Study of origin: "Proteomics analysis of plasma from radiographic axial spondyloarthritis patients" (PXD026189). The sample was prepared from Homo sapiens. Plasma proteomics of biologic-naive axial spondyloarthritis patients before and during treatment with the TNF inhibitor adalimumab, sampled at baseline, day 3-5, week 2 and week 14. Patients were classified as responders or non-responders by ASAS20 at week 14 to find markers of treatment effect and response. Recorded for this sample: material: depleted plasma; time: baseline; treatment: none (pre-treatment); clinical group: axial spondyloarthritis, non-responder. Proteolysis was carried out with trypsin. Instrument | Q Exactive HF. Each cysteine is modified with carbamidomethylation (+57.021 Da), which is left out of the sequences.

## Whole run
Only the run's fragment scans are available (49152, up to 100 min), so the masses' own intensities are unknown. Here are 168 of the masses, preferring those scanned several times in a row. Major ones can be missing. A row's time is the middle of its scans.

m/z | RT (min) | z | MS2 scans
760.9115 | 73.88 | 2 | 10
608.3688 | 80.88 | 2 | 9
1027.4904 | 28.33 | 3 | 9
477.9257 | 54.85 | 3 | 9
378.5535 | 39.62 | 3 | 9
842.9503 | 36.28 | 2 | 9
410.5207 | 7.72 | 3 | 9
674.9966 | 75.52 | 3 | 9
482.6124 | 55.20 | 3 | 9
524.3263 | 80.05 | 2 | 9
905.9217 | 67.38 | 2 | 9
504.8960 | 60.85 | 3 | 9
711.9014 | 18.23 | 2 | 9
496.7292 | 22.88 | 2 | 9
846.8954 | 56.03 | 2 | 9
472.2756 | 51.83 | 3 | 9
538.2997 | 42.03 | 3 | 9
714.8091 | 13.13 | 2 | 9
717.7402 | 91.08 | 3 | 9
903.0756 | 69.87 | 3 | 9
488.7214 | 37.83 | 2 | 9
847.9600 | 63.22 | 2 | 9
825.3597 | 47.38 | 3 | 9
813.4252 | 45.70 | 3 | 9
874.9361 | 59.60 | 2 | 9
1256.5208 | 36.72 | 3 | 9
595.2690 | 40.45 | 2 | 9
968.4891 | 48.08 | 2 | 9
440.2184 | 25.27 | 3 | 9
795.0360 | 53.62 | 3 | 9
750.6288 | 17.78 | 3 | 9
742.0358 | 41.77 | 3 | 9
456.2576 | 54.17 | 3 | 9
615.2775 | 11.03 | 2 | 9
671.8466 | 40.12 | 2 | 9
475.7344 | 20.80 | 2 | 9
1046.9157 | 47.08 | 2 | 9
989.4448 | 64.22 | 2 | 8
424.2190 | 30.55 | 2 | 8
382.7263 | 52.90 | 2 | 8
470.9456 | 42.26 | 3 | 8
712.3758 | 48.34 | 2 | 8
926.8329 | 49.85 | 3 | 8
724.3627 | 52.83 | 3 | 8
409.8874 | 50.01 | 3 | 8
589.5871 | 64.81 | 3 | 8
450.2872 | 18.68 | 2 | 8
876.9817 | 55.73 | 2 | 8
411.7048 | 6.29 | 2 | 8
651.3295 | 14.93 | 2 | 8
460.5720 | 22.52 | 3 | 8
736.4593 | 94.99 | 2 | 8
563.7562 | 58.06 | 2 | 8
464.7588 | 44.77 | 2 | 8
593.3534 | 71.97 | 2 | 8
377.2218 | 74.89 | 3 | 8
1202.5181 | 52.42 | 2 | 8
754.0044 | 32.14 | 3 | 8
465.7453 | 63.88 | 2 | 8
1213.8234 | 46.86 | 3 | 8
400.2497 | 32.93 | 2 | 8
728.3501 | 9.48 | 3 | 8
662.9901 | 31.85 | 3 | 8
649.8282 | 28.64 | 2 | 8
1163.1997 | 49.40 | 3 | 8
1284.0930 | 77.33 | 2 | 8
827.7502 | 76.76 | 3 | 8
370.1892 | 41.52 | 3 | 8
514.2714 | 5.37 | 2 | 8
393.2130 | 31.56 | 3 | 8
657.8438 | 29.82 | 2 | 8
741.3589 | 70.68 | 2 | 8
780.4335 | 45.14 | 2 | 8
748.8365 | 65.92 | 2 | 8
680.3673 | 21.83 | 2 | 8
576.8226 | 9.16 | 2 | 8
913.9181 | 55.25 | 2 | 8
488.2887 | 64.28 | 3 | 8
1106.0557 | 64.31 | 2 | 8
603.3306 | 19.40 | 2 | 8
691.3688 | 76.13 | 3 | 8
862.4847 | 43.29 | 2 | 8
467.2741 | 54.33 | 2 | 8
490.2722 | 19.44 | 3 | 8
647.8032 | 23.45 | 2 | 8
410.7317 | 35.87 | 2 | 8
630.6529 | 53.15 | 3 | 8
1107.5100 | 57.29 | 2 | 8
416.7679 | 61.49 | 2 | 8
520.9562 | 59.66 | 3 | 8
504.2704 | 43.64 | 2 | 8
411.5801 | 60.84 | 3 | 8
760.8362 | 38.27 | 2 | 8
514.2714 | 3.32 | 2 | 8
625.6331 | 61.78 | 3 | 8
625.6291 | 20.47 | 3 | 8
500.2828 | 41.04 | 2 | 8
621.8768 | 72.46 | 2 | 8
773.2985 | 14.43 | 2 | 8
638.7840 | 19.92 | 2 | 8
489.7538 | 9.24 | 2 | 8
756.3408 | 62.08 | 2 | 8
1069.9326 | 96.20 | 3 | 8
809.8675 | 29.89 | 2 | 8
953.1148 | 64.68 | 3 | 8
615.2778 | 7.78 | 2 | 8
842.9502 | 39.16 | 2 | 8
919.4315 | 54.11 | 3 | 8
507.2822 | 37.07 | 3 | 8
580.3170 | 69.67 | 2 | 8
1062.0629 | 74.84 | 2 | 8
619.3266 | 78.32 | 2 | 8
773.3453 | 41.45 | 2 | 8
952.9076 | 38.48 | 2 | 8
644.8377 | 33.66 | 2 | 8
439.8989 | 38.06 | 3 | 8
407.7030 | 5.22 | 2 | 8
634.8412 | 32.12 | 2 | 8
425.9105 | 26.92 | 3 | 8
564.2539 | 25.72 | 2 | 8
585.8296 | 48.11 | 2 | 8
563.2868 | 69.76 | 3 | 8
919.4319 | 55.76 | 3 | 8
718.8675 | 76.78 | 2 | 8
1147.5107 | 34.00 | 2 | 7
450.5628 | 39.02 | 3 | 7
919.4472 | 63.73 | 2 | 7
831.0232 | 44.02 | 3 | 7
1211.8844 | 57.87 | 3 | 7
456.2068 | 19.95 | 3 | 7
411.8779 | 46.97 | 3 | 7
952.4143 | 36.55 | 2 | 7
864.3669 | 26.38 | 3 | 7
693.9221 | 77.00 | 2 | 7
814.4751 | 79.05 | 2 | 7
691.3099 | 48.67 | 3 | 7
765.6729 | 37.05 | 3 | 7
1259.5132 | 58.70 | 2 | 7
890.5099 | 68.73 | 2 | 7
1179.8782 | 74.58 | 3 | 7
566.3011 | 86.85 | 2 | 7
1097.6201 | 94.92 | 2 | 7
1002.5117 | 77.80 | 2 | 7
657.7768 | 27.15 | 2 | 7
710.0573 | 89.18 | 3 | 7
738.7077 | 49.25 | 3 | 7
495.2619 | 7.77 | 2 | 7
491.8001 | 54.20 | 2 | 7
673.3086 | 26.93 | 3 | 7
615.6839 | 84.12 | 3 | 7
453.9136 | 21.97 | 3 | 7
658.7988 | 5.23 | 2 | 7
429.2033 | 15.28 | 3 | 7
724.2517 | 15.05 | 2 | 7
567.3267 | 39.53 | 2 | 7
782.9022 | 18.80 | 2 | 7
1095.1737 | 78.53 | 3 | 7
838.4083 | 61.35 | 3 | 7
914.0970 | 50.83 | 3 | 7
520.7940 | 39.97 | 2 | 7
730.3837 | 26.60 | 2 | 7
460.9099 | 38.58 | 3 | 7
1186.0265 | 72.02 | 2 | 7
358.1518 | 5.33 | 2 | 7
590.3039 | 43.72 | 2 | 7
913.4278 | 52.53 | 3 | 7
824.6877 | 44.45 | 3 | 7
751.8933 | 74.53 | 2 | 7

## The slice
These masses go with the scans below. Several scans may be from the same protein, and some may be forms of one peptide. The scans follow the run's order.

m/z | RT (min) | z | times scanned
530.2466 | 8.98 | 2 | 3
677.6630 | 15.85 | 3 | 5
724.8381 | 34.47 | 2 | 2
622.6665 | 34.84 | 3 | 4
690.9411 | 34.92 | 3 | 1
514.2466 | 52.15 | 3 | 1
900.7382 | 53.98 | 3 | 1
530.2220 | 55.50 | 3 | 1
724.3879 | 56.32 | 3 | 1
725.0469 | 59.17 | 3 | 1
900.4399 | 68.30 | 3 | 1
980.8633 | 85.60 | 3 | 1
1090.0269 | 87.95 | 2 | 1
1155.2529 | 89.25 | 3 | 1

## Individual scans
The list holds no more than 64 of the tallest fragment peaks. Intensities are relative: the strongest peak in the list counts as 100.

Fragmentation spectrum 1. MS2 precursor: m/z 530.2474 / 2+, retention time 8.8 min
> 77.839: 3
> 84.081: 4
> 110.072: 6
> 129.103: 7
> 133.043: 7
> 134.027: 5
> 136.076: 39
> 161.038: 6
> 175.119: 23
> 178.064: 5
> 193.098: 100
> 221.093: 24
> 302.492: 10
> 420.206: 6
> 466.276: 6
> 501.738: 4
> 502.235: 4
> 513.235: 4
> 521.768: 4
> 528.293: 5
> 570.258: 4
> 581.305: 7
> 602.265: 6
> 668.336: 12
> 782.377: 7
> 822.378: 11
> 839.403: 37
Ions assigned: 175.119 (y1); 466.276 (y3); 581.305 (y4); 668.336 (y5); 782.377 (y6); 839.403 (y7); 420.206 (y7++); 501.738 (y8++); 221.093 (b2); 822.378 (y7-NH3); 193.098 (a2); 84.081 (imm(K-NH3)); 136.076 (imm(Y)); 502.235 (y8++ isotope)
Sequence: GYGNSDYKR (confident)
Source protein: Complement C5 (C5, P01031)

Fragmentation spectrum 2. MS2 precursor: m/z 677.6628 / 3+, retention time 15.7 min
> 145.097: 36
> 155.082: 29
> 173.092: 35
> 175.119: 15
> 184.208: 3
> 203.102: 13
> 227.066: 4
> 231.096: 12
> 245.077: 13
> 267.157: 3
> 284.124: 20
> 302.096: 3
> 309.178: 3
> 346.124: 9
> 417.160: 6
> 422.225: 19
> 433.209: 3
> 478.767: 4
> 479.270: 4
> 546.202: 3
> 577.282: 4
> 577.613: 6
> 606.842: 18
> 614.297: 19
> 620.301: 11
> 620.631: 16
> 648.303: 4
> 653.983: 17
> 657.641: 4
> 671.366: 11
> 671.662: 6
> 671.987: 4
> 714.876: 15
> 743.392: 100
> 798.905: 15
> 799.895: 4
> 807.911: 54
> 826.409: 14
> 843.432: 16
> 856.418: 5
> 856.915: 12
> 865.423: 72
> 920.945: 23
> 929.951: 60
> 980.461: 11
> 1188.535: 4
Ions assigned: 175.119 (y1); 309.178 (y5++); 843.432 (y7); 422.225 (y7++); 478.767 (y8++); 606.842 (y10++); 671.366 (y11++); 714.876 (y12++); 743.392 (y13++); 807.911 (y14++); 865.423 (y15++); 577.282 (y15+++); 929.951 (y16++); 620.301 (y16+++); 980.461 (y17++); 653.983 (y17+++); 173.092 (b2); 417.160 (b4); 546.202 (b5); 1188.535 (b11); 826.409 (y7-NH3); 798.905 (y14-H2O++); 856.418 (y15-H2O++); 856.915 (y15-NH3++); 920.945 (y16-H2O++); 155.082 (b2-H2O); 284.124 (b3-H2O); 145.097 (a2); 671.662 (prec-H2O+++); 671.987 (prec-NH3+++); 203.102 (TE-CO internal); 227.066 (ED-H2O internal); 231.096 (TE internal); 245.077 (ED internal); 302.096 (DEG internal); 346.124 (TED internal); 479.270 (y8++ isotope); 577.613 (y15+++ isotope); 620.631 (y16+++ isotope)
Sequence: ATEDEGSEQKIPEATNRR (confident)
Source protein: Antithrombin-III (SERPINC1, P01008)

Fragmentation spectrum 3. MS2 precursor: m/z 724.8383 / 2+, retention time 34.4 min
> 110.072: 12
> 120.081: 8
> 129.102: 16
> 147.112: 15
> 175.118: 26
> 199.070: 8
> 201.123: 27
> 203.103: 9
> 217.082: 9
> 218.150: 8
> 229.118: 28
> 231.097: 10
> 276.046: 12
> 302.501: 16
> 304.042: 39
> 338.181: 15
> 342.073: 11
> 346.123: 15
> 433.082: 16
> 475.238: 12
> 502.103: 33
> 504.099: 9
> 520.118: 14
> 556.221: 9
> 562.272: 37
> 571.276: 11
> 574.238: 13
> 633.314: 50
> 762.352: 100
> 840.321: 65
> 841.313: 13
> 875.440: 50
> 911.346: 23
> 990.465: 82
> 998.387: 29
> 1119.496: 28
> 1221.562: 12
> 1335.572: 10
Ions assigned: 175.118 (y1); 338.181 (y2); 475.238 (y3); 562.272 (y4); 633.314 (y5); 762.352 (y6); 875.440 (y7); 990.465 (y8); 1119.496 (y9); 1335.572 (y11); 229.118 (b2); 574.238 (b5); 556.221 (b5-H2O); 201.123 (a2); 199.070 (DT-H2O internal); 203.103 (TQ[+0.9840]-CO internal); 217.082 (DT internal); 231.097 (TQ[+0.9840] internal); 346.123 (DTQ[+0.9840] internal); 110.072 (imm(H))
Sequence: IDTQ[+0.9840]DIEASHYR (confident)
Source protein: Complement C5 (C5, P01031)

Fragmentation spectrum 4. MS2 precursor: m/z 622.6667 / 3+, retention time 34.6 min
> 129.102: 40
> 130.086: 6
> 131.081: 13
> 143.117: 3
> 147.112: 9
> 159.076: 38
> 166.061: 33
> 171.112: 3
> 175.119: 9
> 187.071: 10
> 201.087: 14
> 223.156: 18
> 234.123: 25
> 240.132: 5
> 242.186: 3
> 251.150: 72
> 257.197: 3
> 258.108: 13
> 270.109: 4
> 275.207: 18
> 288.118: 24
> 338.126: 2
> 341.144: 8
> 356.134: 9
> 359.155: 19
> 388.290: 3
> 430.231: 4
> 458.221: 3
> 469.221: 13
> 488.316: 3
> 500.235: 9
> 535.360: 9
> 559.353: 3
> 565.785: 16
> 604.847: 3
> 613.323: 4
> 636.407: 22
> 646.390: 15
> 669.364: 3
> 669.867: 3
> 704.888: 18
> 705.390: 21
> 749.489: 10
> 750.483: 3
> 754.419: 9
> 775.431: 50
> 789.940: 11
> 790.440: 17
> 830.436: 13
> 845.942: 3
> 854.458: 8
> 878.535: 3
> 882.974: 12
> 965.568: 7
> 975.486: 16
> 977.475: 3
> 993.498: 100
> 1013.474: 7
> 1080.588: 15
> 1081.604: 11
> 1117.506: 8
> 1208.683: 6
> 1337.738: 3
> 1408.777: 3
Ions assigned: 147.112 (y1); 275.207 (y2); 388.290 (y3); 535.360 (y4); 636.407 (y5); 749.489 (y6); 878.535 (y7); 965.568 (y8); 1080.588 (y9); 1208.683 (y10); 604.847 (y10++); 1337.738 (y11); 669.364 (y11++); 1408.777 (y12); 704.888 (y12++); 754.419 (y13++); 789.940 (y14++); 854.458 (y15++); 882.974 (y16++); 159.076 (b2); 288.118 (b3); 359.155 (b4); 458.221 (b5); 1117.506 (b11); 129.102 (y1-H2O); 130.086 (y1-NH3); 257.197 (y2-H2O); 845.942 (y15-NH3++); 270.109 (b3-H2O); 341.144 (b4-H2O); 131.081 (a2); 430.231 (a5); 258.108 (GEA internal); 669.867 (y11++ isotope); 705.390 (y12++ isotope); 790.440 (y14++ isotope)
Sequence: TGEAVAEKDSEITFIKK (confident)
Source protein: Complement C5 (C5, P01031)

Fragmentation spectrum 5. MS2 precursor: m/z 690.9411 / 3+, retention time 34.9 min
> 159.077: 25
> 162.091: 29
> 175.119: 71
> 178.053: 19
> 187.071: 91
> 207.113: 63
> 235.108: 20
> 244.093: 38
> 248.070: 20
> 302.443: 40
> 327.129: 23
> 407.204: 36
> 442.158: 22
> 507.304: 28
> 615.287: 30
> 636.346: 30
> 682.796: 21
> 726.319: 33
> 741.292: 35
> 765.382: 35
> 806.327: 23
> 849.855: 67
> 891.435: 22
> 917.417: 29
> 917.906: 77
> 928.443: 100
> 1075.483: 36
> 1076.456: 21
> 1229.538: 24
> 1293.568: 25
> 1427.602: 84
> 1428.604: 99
Ions assigned: 175.119 (y1); 507.304 (y4); 636.346 (y5); 765.382 (y6); 928.443 (y7); 1075.483 (y8); 1293.568 (y10); 682.796 (y11++); 726.319 (y12++); 806.327 (y13++); 849.855 (y14++); 187.071 (b2); 244.093 (b3); 442.158 (b5-H2O); 159.077 (a2); 248.070 (SC internal)
Sequence: ADGESCSASMM[+15.9949]YQ[+0.9840]EGKFR (fairly confident); or ADGESCSASM[+15.9949]MYQ[+0.9840]EGKFR (doubtful)
The site of the modification is ambiguous.
Source protein: Antithrombin-III (SERPINC1, P01008)

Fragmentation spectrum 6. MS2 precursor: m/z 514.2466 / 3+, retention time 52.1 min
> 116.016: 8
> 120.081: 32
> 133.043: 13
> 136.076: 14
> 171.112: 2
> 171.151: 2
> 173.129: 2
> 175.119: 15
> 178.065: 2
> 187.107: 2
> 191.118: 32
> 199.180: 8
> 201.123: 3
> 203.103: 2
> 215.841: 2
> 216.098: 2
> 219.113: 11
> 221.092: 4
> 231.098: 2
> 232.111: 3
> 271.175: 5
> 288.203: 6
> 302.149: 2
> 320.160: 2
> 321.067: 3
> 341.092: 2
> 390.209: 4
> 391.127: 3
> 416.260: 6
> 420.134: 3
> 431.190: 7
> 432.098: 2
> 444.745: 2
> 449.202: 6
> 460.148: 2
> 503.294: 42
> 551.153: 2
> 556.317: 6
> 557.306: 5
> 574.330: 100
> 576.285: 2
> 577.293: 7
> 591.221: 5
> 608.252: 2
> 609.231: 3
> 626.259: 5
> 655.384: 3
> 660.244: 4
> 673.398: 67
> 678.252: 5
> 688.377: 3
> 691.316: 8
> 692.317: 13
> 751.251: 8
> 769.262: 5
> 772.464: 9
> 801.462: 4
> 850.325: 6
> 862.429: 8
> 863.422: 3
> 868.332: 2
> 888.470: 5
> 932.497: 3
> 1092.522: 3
Ions assigned: 175.119 (y1); 288.203 (y2); 416.260 (y3); 503.294 (y4); 574.330 (y5); 673.398 (y6); 772.464 (y7); 932.497 (y8); 1092.522 (y9); 219.113 (b2); 320.160 (b3); 449.202 (b4); 609.231 (b5); 769.262 (b6); 868.332 (b7); 271.175 (y2-NH3); 556.317 (y5-H2O); 557.306 (y5-NH3); 655.384 (y6-H2O); 302.149 (b3-H2O); 431.190 (b4-H2O); 591.221 (b5-H2O); 751.251 (b6-H2O); 850.325 (b7-H2O); 191.118 (a2); 171.112 (VA internal); 203.103 (TE-CO internal); 216.098 (SQ internal); 231.098 (TE internal); 321.067 (CC internal); 391.127 (TEC internal); 420.134 (CCV internal); 120.081 (imm(F)); 133.043 (imm(C(cam)))
Sequence: AFTECCVVASQLR (confident)
Source protein: Complement C5 (C5, P01031)

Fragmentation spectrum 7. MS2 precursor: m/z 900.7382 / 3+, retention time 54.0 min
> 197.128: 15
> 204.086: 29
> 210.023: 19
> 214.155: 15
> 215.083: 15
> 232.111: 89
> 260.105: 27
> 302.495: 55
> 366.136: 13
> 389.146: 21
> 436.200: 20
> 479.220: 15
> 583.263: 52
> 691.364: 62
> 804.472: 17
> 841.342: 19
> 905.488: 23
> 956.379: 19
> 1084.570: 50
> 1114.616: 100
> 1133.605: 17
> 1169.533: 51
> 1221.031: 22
Ions assigned: 691.364 (y6); 804.472 (y7); 905.488 (y8); 1133.605 (y10); 260.105 (b2); 389.146 (b3); 232.111 (a2)
Sequence: CVEADCGQM[+15.9949]QEELDLTISAETRK with an M+1 precursor (fairly confident)
Source protein: Complement C5 (C5, P01031)

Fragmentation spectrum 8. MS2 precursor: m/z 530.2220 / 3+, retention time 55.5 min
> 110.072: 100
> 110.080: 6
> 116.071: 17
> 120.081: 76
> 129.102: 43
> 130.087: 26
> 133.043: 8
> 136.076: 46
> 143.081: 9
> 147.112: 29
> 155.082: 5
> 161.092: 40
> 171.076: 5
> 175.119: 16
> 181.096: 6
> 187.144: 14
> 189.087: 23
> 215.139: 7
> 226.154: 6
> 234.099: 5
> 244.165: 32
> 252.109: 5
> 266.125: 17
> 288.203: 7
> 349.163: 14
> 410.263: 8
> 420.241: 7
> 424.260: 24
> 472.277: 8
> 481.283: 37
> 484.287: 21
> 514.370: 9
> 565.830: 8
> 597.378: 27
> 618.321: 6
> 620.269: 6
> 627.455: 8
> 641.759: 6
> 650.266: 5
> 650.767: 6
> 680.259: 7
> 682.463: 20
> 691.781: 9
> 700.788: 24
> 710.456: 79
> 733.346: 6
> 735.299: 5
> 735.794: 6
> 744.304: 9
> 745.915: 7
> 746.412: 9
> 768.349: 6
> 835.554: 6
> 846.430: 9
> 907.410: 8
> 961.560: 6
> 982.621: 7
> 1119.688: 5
Ions assigned: 147.112 (y1); 650.266 (y10++); 700.788 (y11++); 744.304 (y12++); 189.087 (b2); 129.102 (y1-H2O); 130.087 (y1-NH3); 691.781 (y11-H2O++); 735.299 (y12-H2O++); 735.794 (y12-NH3++); 171.076 (b2-H2O); 161.092 (a2); 120.081 (imm(F)); 133.043 (imm(C(cam))); 136.076 (imm(Y)); 650.767 (y10++ isotope)
Sequence: TSTSEEVCSFYLK + a calcium ion in place of two protons (+37.947 Da) (site open) (tentative)
Source protein: Complement C5 (C5, P01031), if the peptide is right

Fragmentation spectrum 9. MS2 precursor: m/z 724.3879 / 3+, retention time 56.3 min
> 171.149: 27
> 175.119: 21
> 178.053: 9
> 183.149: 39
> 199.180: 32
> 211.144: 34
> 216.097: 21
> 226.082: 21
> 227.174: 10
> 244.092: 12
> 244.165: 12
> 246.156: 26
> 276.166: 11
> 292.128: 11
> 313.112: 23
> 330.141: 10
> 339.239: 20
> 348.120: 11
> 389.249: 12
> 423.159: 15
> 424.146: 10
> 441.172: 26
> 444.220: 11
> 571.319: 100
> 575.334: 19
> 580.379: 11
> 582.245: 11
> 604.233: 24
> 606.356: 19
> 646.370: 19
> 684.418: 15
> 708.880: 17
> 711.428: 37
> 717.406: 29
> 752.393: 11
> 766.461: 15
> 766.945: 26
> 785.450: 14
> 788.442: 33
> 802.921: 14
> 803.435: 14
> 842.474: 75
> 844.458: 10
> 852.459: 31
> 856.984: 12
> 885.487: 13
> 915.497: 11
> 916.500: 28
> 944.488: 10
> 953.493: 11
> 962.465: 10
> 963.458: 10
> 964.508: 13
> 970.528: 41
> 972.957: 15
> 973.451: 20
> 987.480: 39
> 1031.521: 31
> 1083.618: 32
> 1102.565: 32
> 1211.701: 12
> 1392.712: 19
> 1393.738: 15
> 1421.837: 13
Ions assigned: 175.119 (y1); 246.156 (y2); 571.319 (y5); 785.450 (y7); 842.474 (y8); 970.528 (y9); 1083.618 (y10); 1211.701 (y11); 606.356 (y11++); 1421.837 (y13); 711.428 (y13++); 856.984 (y15++); 244.092 (b2); 953.493 (y9-NH3); 766.461 (y14-H2O++); 766.945 (y14-NH3++); 226.082 (b2-H2O); 313.112 (b3-H2O); 441.172 (b4-H2O); 604.233 (b5-H2O); 216.097 (a2); 183.149 (PI-CO internal); 211.144 (PI internal); 292.128 (QY internal); 330.141 (NSQ internal); 339.239 (PIK internal); 580.379 (PIKLQ internal)
Sequence: ENSQYQPIKLQGTLPVEAR (confident)
Source protein: Complement C5 (C5, P01031)
Likely also present: AEM[+15.9949]ADQAAAWLTR, charge 2, m/z 725.34; its peaks: 276.166 (y2); 348.120 (b3); 389.249 (y3); 646.370 (y5); 717.406 (y6); 788.442 (y7); 916.500 (y8); 1031.521 (y9); 1102.565 (y10)

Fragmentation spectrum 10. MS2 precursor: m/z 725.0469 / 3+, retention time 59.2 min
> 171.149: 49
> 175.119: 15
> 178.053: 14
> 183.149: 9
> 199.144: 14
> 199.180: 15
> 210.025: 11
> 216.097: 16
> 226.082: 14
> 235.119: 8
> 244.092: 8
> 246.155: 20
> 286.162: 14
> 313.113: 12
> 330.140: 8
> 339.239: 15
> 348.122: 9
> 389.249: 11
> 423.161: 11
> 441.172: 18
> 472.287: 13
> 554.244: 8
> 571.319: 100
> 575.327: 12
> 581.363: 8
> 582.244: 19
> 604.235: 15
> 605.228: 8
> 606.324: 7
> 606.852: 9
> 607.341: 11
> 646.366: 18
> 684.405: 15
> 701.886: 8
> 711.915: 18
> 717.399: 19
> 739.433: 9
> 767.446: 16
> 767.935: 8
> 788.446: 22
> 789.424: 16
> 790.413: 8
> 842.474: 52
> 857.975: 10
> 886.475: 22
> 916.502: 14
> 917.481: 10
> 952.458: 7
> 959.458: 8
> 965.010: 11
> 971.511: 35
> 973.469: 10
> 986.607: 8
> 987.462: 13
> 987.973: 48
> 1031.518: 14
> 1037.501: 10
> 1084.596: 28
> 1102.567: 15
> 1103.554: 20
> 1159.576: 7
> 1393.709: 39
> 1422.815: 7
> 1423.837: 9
Ions assigned: 175.119 (y1); 246.155 (y2); 571.319 (y5); 286.162 (y5++); 684.405 (y6); 842.474 (y8); 971.511 (y9); 1084.596 (y10); 606.852 (y11++); 1422.815 (y13); 711.915 (y13++); 244.092 (b2); 767.446 (y7-H2O); 226.082 (b2-H2O); 313.113 (b3-H2O); 441.172 (b4-H2O); 604.235 (b5-H2O); 216.097 (a2); 330.140 (NSQ internal); 339.239 (PIK internal); 581.363 (PIKLQ[+0.9840] internal)
Sequence: ENSQYQPIKLQ[+0.9840]GTLPVEAR with an M+1 precursor (leaning); or ENSQYQ[+0.9840]PIKLQ[+0.9840]GTLPVEAR (doubtful)
A deamidated peptide is hard to tell from a heavier isotope of the unmodified one.
Source protein: Complement C5 (C5, P01031)

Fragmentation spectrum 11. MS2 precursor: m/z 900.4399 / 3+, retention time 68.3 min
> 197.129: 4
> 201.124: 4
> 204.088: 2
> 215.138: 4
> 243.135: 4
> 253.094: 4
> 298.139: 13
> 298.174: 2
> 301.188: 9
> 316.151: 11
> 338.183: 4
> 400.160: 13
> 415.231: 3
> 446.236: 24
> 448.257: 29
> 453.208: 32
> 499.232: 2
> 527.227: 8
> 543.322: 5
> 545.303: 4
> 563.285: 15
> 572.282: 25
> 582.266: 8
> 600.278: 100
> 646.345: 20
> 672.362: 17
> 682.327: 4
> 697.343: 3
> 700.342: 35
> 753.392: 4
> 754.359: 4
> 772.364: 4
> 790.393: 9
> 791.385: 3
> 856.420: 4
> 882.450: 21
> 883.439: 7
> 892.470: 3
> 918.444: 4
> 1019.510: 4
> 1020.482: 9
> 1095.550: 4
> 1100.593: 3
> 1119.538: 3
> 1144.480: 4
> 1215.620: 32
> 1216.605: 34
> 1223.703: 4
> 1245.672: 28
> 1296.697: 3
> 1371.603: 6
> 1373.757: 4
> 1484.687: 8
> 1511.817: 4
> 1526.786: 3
Ions assigned: 446.236 (y4); 545.303 (y5); 790.393 (y7); 918.444 (y8); 1019.510 (y9); 1215.620 (y11); 1144.480 (b10); 1371.603 (b12); 1484.687 (b13); 791.385 (b14++); 772.364 (y7-H2O)
Sequence: EKFSDASYQ[+0.9840]SINIPVTQNMVPSSR (leaning); or EKFSDASYQSIN[+0.9840]IPVTQNMVPSSR (doubtful)
The site of the modification is ambiguous.
Source protein: Complement C5 (C5, P01031), if the peptide is right

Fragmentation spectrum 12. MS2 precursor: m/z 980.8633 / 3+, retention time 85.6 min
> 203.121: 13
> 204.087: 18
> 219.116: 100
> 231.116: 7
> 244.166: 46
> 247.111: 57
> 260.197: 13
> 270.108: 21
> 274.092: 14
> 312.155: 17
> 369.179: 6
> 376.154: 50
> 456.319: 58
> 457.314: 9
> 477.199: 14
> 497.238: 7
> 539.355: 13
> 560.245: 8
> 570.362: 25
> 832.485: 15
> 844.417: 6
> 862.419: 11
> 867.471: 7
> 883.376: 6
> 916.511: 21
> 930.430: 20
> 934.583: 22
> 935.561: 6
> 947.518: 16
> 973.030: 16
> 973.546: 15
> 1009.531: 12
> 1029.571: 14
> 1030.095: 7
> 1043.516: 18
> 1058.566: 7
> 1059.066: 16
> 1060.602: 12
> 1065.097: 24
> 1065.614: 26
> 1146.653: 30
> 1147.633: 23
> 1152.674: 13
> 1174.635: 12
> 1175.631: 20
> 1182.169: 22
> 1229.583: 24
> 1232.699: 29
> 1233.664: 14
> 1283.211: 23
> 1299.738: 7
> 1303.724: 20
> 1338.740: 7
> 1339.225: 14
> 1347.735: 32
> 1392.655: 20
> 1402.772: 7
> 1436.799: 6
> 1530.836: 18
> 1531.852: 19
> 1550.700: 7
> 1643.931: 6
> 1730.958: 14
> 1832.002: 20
Ions assigned: 260.197 (y2); 456.319 (y4); 570.362 (y5); 832.485 (y7); 947.518 (y8); 1060.602 (y9); 1175.631 (y10); 1303.724 (y11); 1530.836 (y13); 1643.931 (y14); 1730.958 (y15); 1832.002 (y16); 916.511 (y16++); 1065.097 (y19++); 1146.653 (y20++); 1182.169 (y21++); 1232.699 (y22++); 1283.211 (y23++); 1347.735 (y24++); 247.111 (b2); 376.154 (b3); 477.199 (b4); 883.376 (b8); 1338.740 (y24-H2O++); 1339.225 (y24-NH3++); 312.155 (b3-CH4SO); 560.245 (b5-H2O); 219.116 (a2); 1531.852 (y13 isotope)
Sequence: M[+15.9949]VETTAYALLTSLNLKDIN[+0.9840]YVNPVIK (confident)
Source protein: Complement C5 (C5, P01031)

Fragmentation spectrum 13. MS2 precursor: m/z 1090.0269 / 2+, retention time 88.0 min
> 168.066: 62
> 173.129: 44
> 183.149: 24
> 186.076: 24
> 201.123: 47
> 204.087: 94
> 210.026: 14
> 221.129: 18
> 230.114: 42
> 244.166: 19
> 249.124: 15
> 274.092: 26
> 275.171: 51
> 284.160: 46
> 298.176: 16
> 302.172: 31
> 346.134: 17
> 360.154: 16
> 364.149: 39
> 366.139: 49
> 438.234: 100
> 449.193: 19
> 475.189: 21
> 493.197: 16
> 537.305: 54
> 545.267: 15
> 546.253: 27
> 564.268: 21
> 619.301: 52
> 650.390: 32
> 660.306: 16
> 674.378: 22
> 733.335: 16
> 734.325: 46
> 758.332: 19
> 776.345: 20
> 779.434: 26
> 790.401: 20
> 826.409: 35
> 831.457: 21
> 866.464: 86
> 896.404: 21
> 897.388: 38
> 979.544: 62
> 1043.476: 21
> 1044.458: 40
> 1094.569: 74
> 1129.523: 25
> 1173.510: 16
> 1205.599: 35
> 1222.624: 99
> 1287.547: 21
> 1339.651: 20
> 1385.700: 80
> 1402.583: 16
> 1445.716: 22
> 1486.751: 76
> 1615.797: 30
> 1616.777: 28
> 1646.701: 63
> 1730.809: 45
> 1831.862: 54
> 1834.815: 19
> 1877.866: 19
Ions assigned: 275.171 (y3); 438.234 (y4); 537.305 (y5); 650.390 (y6); 779.434 (y7); 866.464 (y8); 979.544 (y9); 1094.569 (y10); 1222.624 (y11); 1385.700 (y12); 1486.751 (y13); 1615.797 (y14); 1730.809 (y15); 1877.866 (y16); 201.123 (b2); 302.172 (b3); 564.268 (b5); 1205.599 (y11-NH3); 284.160 (b3-H2O); 546.253 (b5-H2O); 776.345 (b7-H2O); 173.129 (a2); 221.129 (TF-CO internal); 249.124 (TF internal); 364.149 (TFN[+0.9840] internal); 493.197 (TFN[+0.9840]E internal)
Sequence: SLTFN[+0.9840]ETYQDISELVYGAK (confident)
Source protein: Antithrombin-III (SERPINC1, P01008)

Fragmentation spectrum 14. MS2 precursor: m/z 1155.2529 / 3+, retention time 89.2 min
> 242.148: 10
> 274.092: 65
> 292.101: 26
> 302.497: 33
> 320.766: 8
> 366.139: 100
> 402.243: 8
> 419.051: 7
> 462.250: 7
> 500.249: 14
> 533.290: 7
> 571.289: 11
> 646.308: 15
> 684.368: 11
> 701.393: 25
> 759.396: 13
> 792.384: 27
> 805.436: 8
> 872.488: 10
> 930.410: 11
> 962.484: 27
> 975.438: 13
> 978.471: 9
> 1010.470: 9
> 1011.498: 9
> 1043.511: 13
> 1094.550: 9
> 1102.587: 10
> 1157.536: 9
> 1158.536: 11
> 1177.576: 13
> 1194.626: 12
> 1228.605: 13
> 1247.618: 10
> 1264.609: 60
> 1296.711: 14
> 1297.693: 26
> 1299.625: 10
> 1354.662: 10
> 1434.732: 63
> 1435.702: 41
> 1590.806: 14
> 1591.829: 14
Ions assigned: 462.250 (y4); 533.290 (y5); 792.384 (y7); 962.484 (y9); 1177.576 (y11); 1264.609 (y12); 1434.732 (y14); 1590.806 (y16); 242.148 (b2); 701.393 (b6); 500.249 (b4-NH3); 571.289 (b5-NH3); 684.368 (b6-NH3)
Sequence: QLQFALPDSLTTWEIQ[+0.9840]GVGISNTGICVADTVK with an M+1 precursor (leaning); or QLQ[+0.9840]FALPDSLTTWEIQGVGISNTGICVADTVK with an M+1 precursor (doubtful)
Source protein: Complement C5 (C5, P01031)

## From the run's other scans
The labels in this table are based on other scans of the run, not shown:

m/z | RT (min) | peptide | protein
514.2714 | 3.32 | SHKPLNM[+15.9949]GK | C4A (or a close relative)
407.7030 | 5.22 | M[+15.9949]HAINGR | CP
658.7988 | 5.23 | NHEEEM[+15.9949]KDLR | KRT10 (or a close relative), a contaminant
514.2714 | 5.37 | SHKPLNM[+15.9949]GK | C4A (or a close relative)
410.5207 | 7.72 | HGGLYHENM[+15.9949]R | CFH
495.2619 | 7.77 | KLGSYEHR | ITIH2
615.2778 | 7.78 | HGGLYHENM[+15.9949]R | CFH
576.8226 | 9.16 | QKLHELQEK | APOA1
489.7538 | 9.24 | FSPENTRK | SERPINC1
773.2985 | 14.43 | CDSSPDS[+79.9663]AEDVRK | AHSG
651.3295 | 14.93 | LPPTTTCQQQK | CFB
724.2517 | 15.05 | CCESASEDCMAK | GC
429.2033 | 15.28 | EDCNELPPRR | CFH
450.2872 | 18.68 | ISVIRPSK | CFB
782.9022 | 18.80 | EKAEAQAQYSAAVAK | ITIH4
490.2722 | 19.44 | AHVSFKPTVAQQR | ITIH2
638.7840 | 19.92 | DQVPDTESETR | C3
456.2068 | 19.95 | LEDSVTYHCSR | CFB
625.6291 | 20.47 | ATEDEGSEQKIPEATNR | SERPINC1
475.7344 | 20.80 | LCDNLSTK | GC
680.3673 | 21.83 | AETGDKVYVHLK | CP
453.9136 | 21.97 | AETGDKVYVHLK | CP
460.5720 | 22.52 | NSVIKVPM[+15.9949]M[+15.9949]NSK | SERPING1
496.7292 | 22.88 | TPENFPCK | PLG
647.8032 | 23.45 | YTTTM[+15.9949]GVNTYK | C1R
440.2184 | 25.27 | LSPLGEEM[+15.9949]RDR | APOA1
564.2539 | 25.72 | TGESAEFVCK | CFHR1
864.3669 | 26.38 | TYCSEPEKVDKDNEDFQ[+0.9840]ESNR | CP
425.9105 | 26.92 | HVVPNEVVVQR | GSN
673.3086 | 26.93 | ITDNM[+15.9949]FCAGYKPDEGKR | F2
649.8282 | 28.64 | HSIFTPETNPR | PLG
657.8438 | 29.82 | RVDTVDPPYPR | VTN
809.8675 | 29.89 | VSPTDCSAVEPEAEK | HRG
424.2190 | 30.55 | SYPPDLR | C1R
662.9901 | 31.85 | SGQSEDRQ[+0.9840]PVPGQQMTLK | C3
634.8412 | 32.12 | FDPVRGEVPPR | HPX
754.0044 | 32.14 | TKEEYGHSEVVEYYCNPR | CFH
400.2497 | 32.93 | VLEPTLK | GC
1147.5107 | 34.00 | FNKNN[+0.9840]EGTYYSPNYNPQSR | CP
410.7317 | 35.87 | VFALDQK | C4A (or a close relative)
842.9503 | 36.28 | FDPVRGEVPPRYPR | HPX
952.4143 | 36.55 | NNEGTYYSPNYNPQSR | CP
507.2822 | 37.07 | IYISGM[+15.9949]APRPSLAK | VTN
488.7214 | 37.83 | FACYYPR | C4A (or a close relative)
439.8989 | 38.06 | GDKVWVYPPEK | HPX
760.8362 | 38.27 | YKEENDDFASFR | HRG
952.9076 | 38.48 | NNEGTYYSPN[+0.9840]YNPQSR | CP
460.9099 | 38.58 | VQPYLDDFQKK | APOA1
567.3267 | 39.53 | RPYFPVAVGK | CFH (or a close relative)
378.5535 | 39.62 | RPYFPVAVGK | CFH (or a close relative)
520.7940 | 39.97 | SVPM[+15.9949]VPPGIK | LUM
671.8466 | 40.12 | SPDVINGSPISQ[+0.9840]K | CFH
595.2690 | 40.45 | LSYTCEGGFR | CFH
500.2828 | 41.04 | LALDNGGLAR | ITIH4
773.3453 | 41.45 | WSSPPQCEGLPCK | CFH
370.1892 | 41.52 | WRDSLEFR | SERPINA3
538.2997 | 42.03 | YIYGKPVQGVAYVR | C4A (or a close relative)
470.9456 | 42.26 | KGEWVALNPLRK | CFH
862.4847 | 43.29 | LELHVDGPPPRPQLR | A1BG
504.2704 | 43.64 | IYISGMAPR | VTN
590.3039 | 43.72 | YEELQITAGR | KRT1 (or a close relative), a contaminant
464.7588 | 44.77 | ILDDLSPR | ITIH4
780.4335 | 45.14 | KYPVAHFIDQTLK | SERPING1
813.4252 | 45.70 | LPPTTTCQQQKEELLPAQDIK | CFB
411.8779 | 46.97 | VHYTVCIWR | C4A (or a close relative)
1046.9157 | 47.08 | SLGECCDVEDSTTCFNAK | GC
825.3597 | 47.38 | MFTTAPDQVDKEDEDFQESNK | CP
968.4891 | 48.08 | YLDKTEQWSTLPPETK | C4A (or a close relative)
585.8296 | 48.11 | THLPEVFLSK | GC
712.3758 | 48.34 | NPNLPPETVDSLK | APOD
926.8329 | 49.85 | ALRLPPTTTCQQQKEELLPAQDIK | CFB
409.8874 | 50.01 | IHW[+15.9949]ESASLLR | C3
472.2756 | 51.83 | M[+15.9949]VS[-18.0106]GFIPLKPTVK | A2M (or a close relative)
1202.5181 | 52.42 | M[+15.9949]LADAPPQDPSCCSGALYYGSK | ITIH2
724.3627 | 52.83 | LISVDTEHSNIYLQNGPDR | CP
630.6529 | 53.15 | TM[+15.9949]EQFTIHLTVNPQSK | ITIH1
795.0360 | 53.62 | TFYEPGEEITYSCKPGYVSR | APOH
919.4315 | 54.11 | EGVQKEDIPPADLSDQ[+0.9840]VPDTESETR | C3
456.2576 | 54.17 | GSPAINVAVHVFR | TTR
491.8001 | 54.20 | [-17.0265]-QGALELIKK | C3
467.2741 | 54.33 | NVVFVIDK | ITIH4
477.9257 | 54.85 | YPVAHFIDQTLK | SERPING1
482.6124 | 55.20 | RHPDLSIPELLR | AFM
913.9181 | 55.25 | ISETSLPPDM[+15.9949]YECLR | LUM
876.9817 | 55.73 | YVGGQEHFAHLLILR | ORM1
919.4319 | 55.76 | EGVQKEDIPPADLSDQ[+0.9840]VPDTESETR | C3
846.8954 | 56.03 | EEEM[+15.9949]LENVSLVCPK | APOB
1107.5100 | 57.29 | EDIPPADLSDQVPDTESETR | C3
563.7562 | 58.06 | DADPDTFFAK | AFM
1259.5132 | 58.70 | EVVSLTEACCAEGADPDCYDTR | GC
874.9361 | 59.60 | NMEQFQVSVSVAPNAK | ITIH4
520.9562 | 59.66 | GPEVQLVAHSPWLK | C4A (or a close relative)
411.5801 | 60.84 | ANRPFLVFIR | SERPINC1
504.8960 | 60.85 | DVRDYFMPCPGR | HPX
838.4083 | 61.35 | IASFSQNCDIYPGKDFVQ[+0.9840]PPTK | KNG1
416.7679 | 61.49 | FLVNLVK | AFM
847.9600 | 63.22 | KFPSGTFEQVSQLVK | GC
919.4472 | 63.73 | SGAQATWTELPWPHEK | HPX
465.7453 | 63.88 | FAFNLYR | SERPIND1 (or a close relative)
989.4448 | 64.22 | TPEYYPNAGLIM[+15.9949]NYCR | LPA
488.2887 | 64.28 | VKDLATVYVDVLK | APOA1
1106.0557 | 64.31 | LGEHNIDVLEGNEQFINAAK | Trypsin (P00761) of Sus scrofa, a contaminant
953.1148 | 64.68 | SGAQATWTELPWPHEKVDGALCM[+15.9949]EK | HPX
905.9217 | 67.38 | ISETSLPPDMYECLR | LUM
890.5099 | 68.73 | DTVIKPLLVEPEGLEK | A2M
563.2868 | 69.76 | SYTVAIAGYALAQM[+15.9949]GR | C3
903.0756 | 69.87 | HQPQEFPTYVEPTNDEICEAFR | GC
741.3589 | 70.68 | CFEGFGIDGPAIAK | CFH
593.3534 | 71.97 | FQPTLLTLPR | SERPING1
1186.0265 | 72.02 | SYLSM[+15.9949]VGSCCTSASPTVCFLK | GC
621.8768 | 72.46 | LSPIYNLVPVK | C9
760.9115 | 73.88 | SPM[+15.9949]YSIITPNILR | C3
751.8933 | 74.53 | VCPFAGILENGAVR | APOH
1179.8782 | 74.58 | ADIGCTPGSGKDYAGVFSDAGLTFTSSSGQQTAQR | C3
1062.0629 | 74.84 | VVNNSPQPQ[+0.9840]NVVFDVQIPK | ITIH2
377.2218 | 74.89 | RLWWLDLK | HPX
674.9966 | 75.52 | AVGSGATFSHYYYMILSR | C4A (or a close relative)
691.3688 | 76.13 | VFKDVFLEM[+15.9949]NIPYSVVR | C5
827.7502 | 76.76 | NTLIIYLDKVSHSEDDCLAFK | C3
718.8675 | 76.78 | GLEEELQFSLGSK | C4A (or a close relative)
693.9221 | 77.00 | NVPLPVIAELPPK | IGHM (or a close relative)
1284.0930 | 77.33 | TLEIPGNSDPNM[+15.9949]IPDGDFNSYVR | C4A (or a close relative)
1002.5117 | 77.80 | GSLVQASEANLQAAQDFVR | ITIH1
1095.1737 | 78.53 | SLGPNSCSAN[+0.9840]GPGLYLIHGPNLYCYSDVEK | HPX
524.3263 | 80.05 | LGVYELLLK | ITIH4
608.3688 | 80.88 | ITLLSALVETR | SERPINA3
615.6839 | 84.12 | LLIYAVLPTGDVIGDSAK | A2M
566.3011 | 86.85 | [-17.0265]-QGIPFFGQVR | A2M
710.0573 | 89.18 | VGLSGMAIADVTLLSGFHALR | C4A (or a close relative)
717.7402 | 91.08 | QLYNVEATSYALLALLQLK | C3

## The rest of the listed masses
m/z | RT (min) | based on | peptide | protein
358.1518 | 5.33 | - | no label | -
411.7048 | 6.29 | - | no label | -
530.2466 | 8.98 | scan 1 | GYGNSDYKR | C5
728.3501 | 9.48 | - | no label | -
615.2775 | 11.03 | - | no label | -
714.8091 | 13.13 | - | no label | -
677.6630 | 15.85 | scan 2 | ATEDEGSEQKIPEATNRR | SERPINC1
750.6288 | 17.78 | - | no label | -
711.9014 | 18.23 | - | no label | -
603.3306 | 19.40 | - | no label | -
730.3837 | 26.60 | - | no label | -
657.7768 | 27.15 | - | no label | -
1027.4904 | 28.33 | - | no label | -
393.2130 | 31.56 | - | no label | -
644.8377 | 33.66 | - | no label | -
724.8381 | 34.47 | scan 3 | IDTQ[+0.9840]DIEASHYR | C5
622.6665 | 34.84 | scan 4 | TGEAVAEKDSEITFIKK | C5
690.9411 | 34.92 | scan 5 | ADGESCSASMM[+15.9949]YQ[+0.9840]EGKFR (site uncertain) | SERPINC1
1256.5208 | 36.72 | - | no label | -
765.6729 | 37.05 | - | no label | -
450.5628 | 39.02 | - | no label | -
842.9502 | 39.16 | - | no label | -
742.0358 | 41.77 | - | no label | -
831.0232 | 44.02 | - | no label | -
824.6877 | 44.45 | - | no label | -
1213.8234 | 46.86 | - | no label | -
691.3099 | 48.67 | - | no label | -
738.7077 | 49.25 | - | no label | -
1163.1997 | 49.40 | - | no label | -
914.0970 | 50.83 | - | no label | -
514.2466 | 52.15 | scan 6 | AFTECCVVASQLR | C5
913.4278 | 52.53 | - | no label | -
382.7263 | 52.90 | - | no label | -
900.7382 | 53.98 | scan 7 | CVEADCGQM[+15.9949]QEELDLTISAETRK with an M+1 precursor | C5
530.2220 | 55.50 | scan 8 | TSTSEEVCSFYLK with a calcium ion in place of two protons (+37.947 Da); the site is not settled (only a guess) | C5, if the peptide is right
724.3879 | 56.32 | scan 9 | ENSQYQPIKLQGTLPVEAR | C5
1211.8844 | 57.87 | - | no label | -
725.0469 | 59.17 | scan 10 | ENSQYQPIKLQ[+0.9840]GTLPVEAR with an M+1 precursor (uncertain) | C5
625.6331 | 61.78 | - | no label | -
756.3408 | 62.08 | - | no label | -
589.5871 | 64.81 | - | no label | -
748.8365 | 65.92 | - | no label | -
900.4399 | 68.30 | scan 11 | EKFSDASYQ[+0.9840]SINIPVTQNMVPSSR (uncertain) | C5, if the peptide is right
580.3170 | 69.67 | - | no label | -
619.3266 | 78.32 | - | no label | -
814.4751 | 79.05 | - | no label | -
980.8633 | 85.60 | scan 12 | M[+15.9949]VETTAYALLTSLNLKDIN[+0.9840]YVNPVIK | C5
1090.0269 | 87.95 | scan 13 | SLTFN[+0.9840]ETYQDISELVYGAK | SERPINC1
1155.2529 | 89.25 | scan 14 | QLQFALPDSLTTWEIQ[+0.9840]GVGISNTGICVADTVK with an M+1 precursor (uncertain) | C5
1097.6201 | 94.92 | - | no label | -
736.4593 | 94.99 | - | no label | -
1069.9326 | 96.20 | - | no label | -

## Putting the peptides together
- Scans 1, 3, 4, 6, 7, 9, 10, 12 and 14: 8 peptides of Complement C5 (C5, P01031). These scans cover residues 727-739, 785-816, 1120-1138, 1247-1272, 1381-1401, 1527-1549 and 1587-1603 of its 1676 residues. Scans 8 and 11 may belong here too.
- Scans 2, 5 and 13: 3 peptides of Antithrombin-III (SERPINC1, P01008). These scans cover residues 62-79, 183-201 and 274-291 of its 464 residues.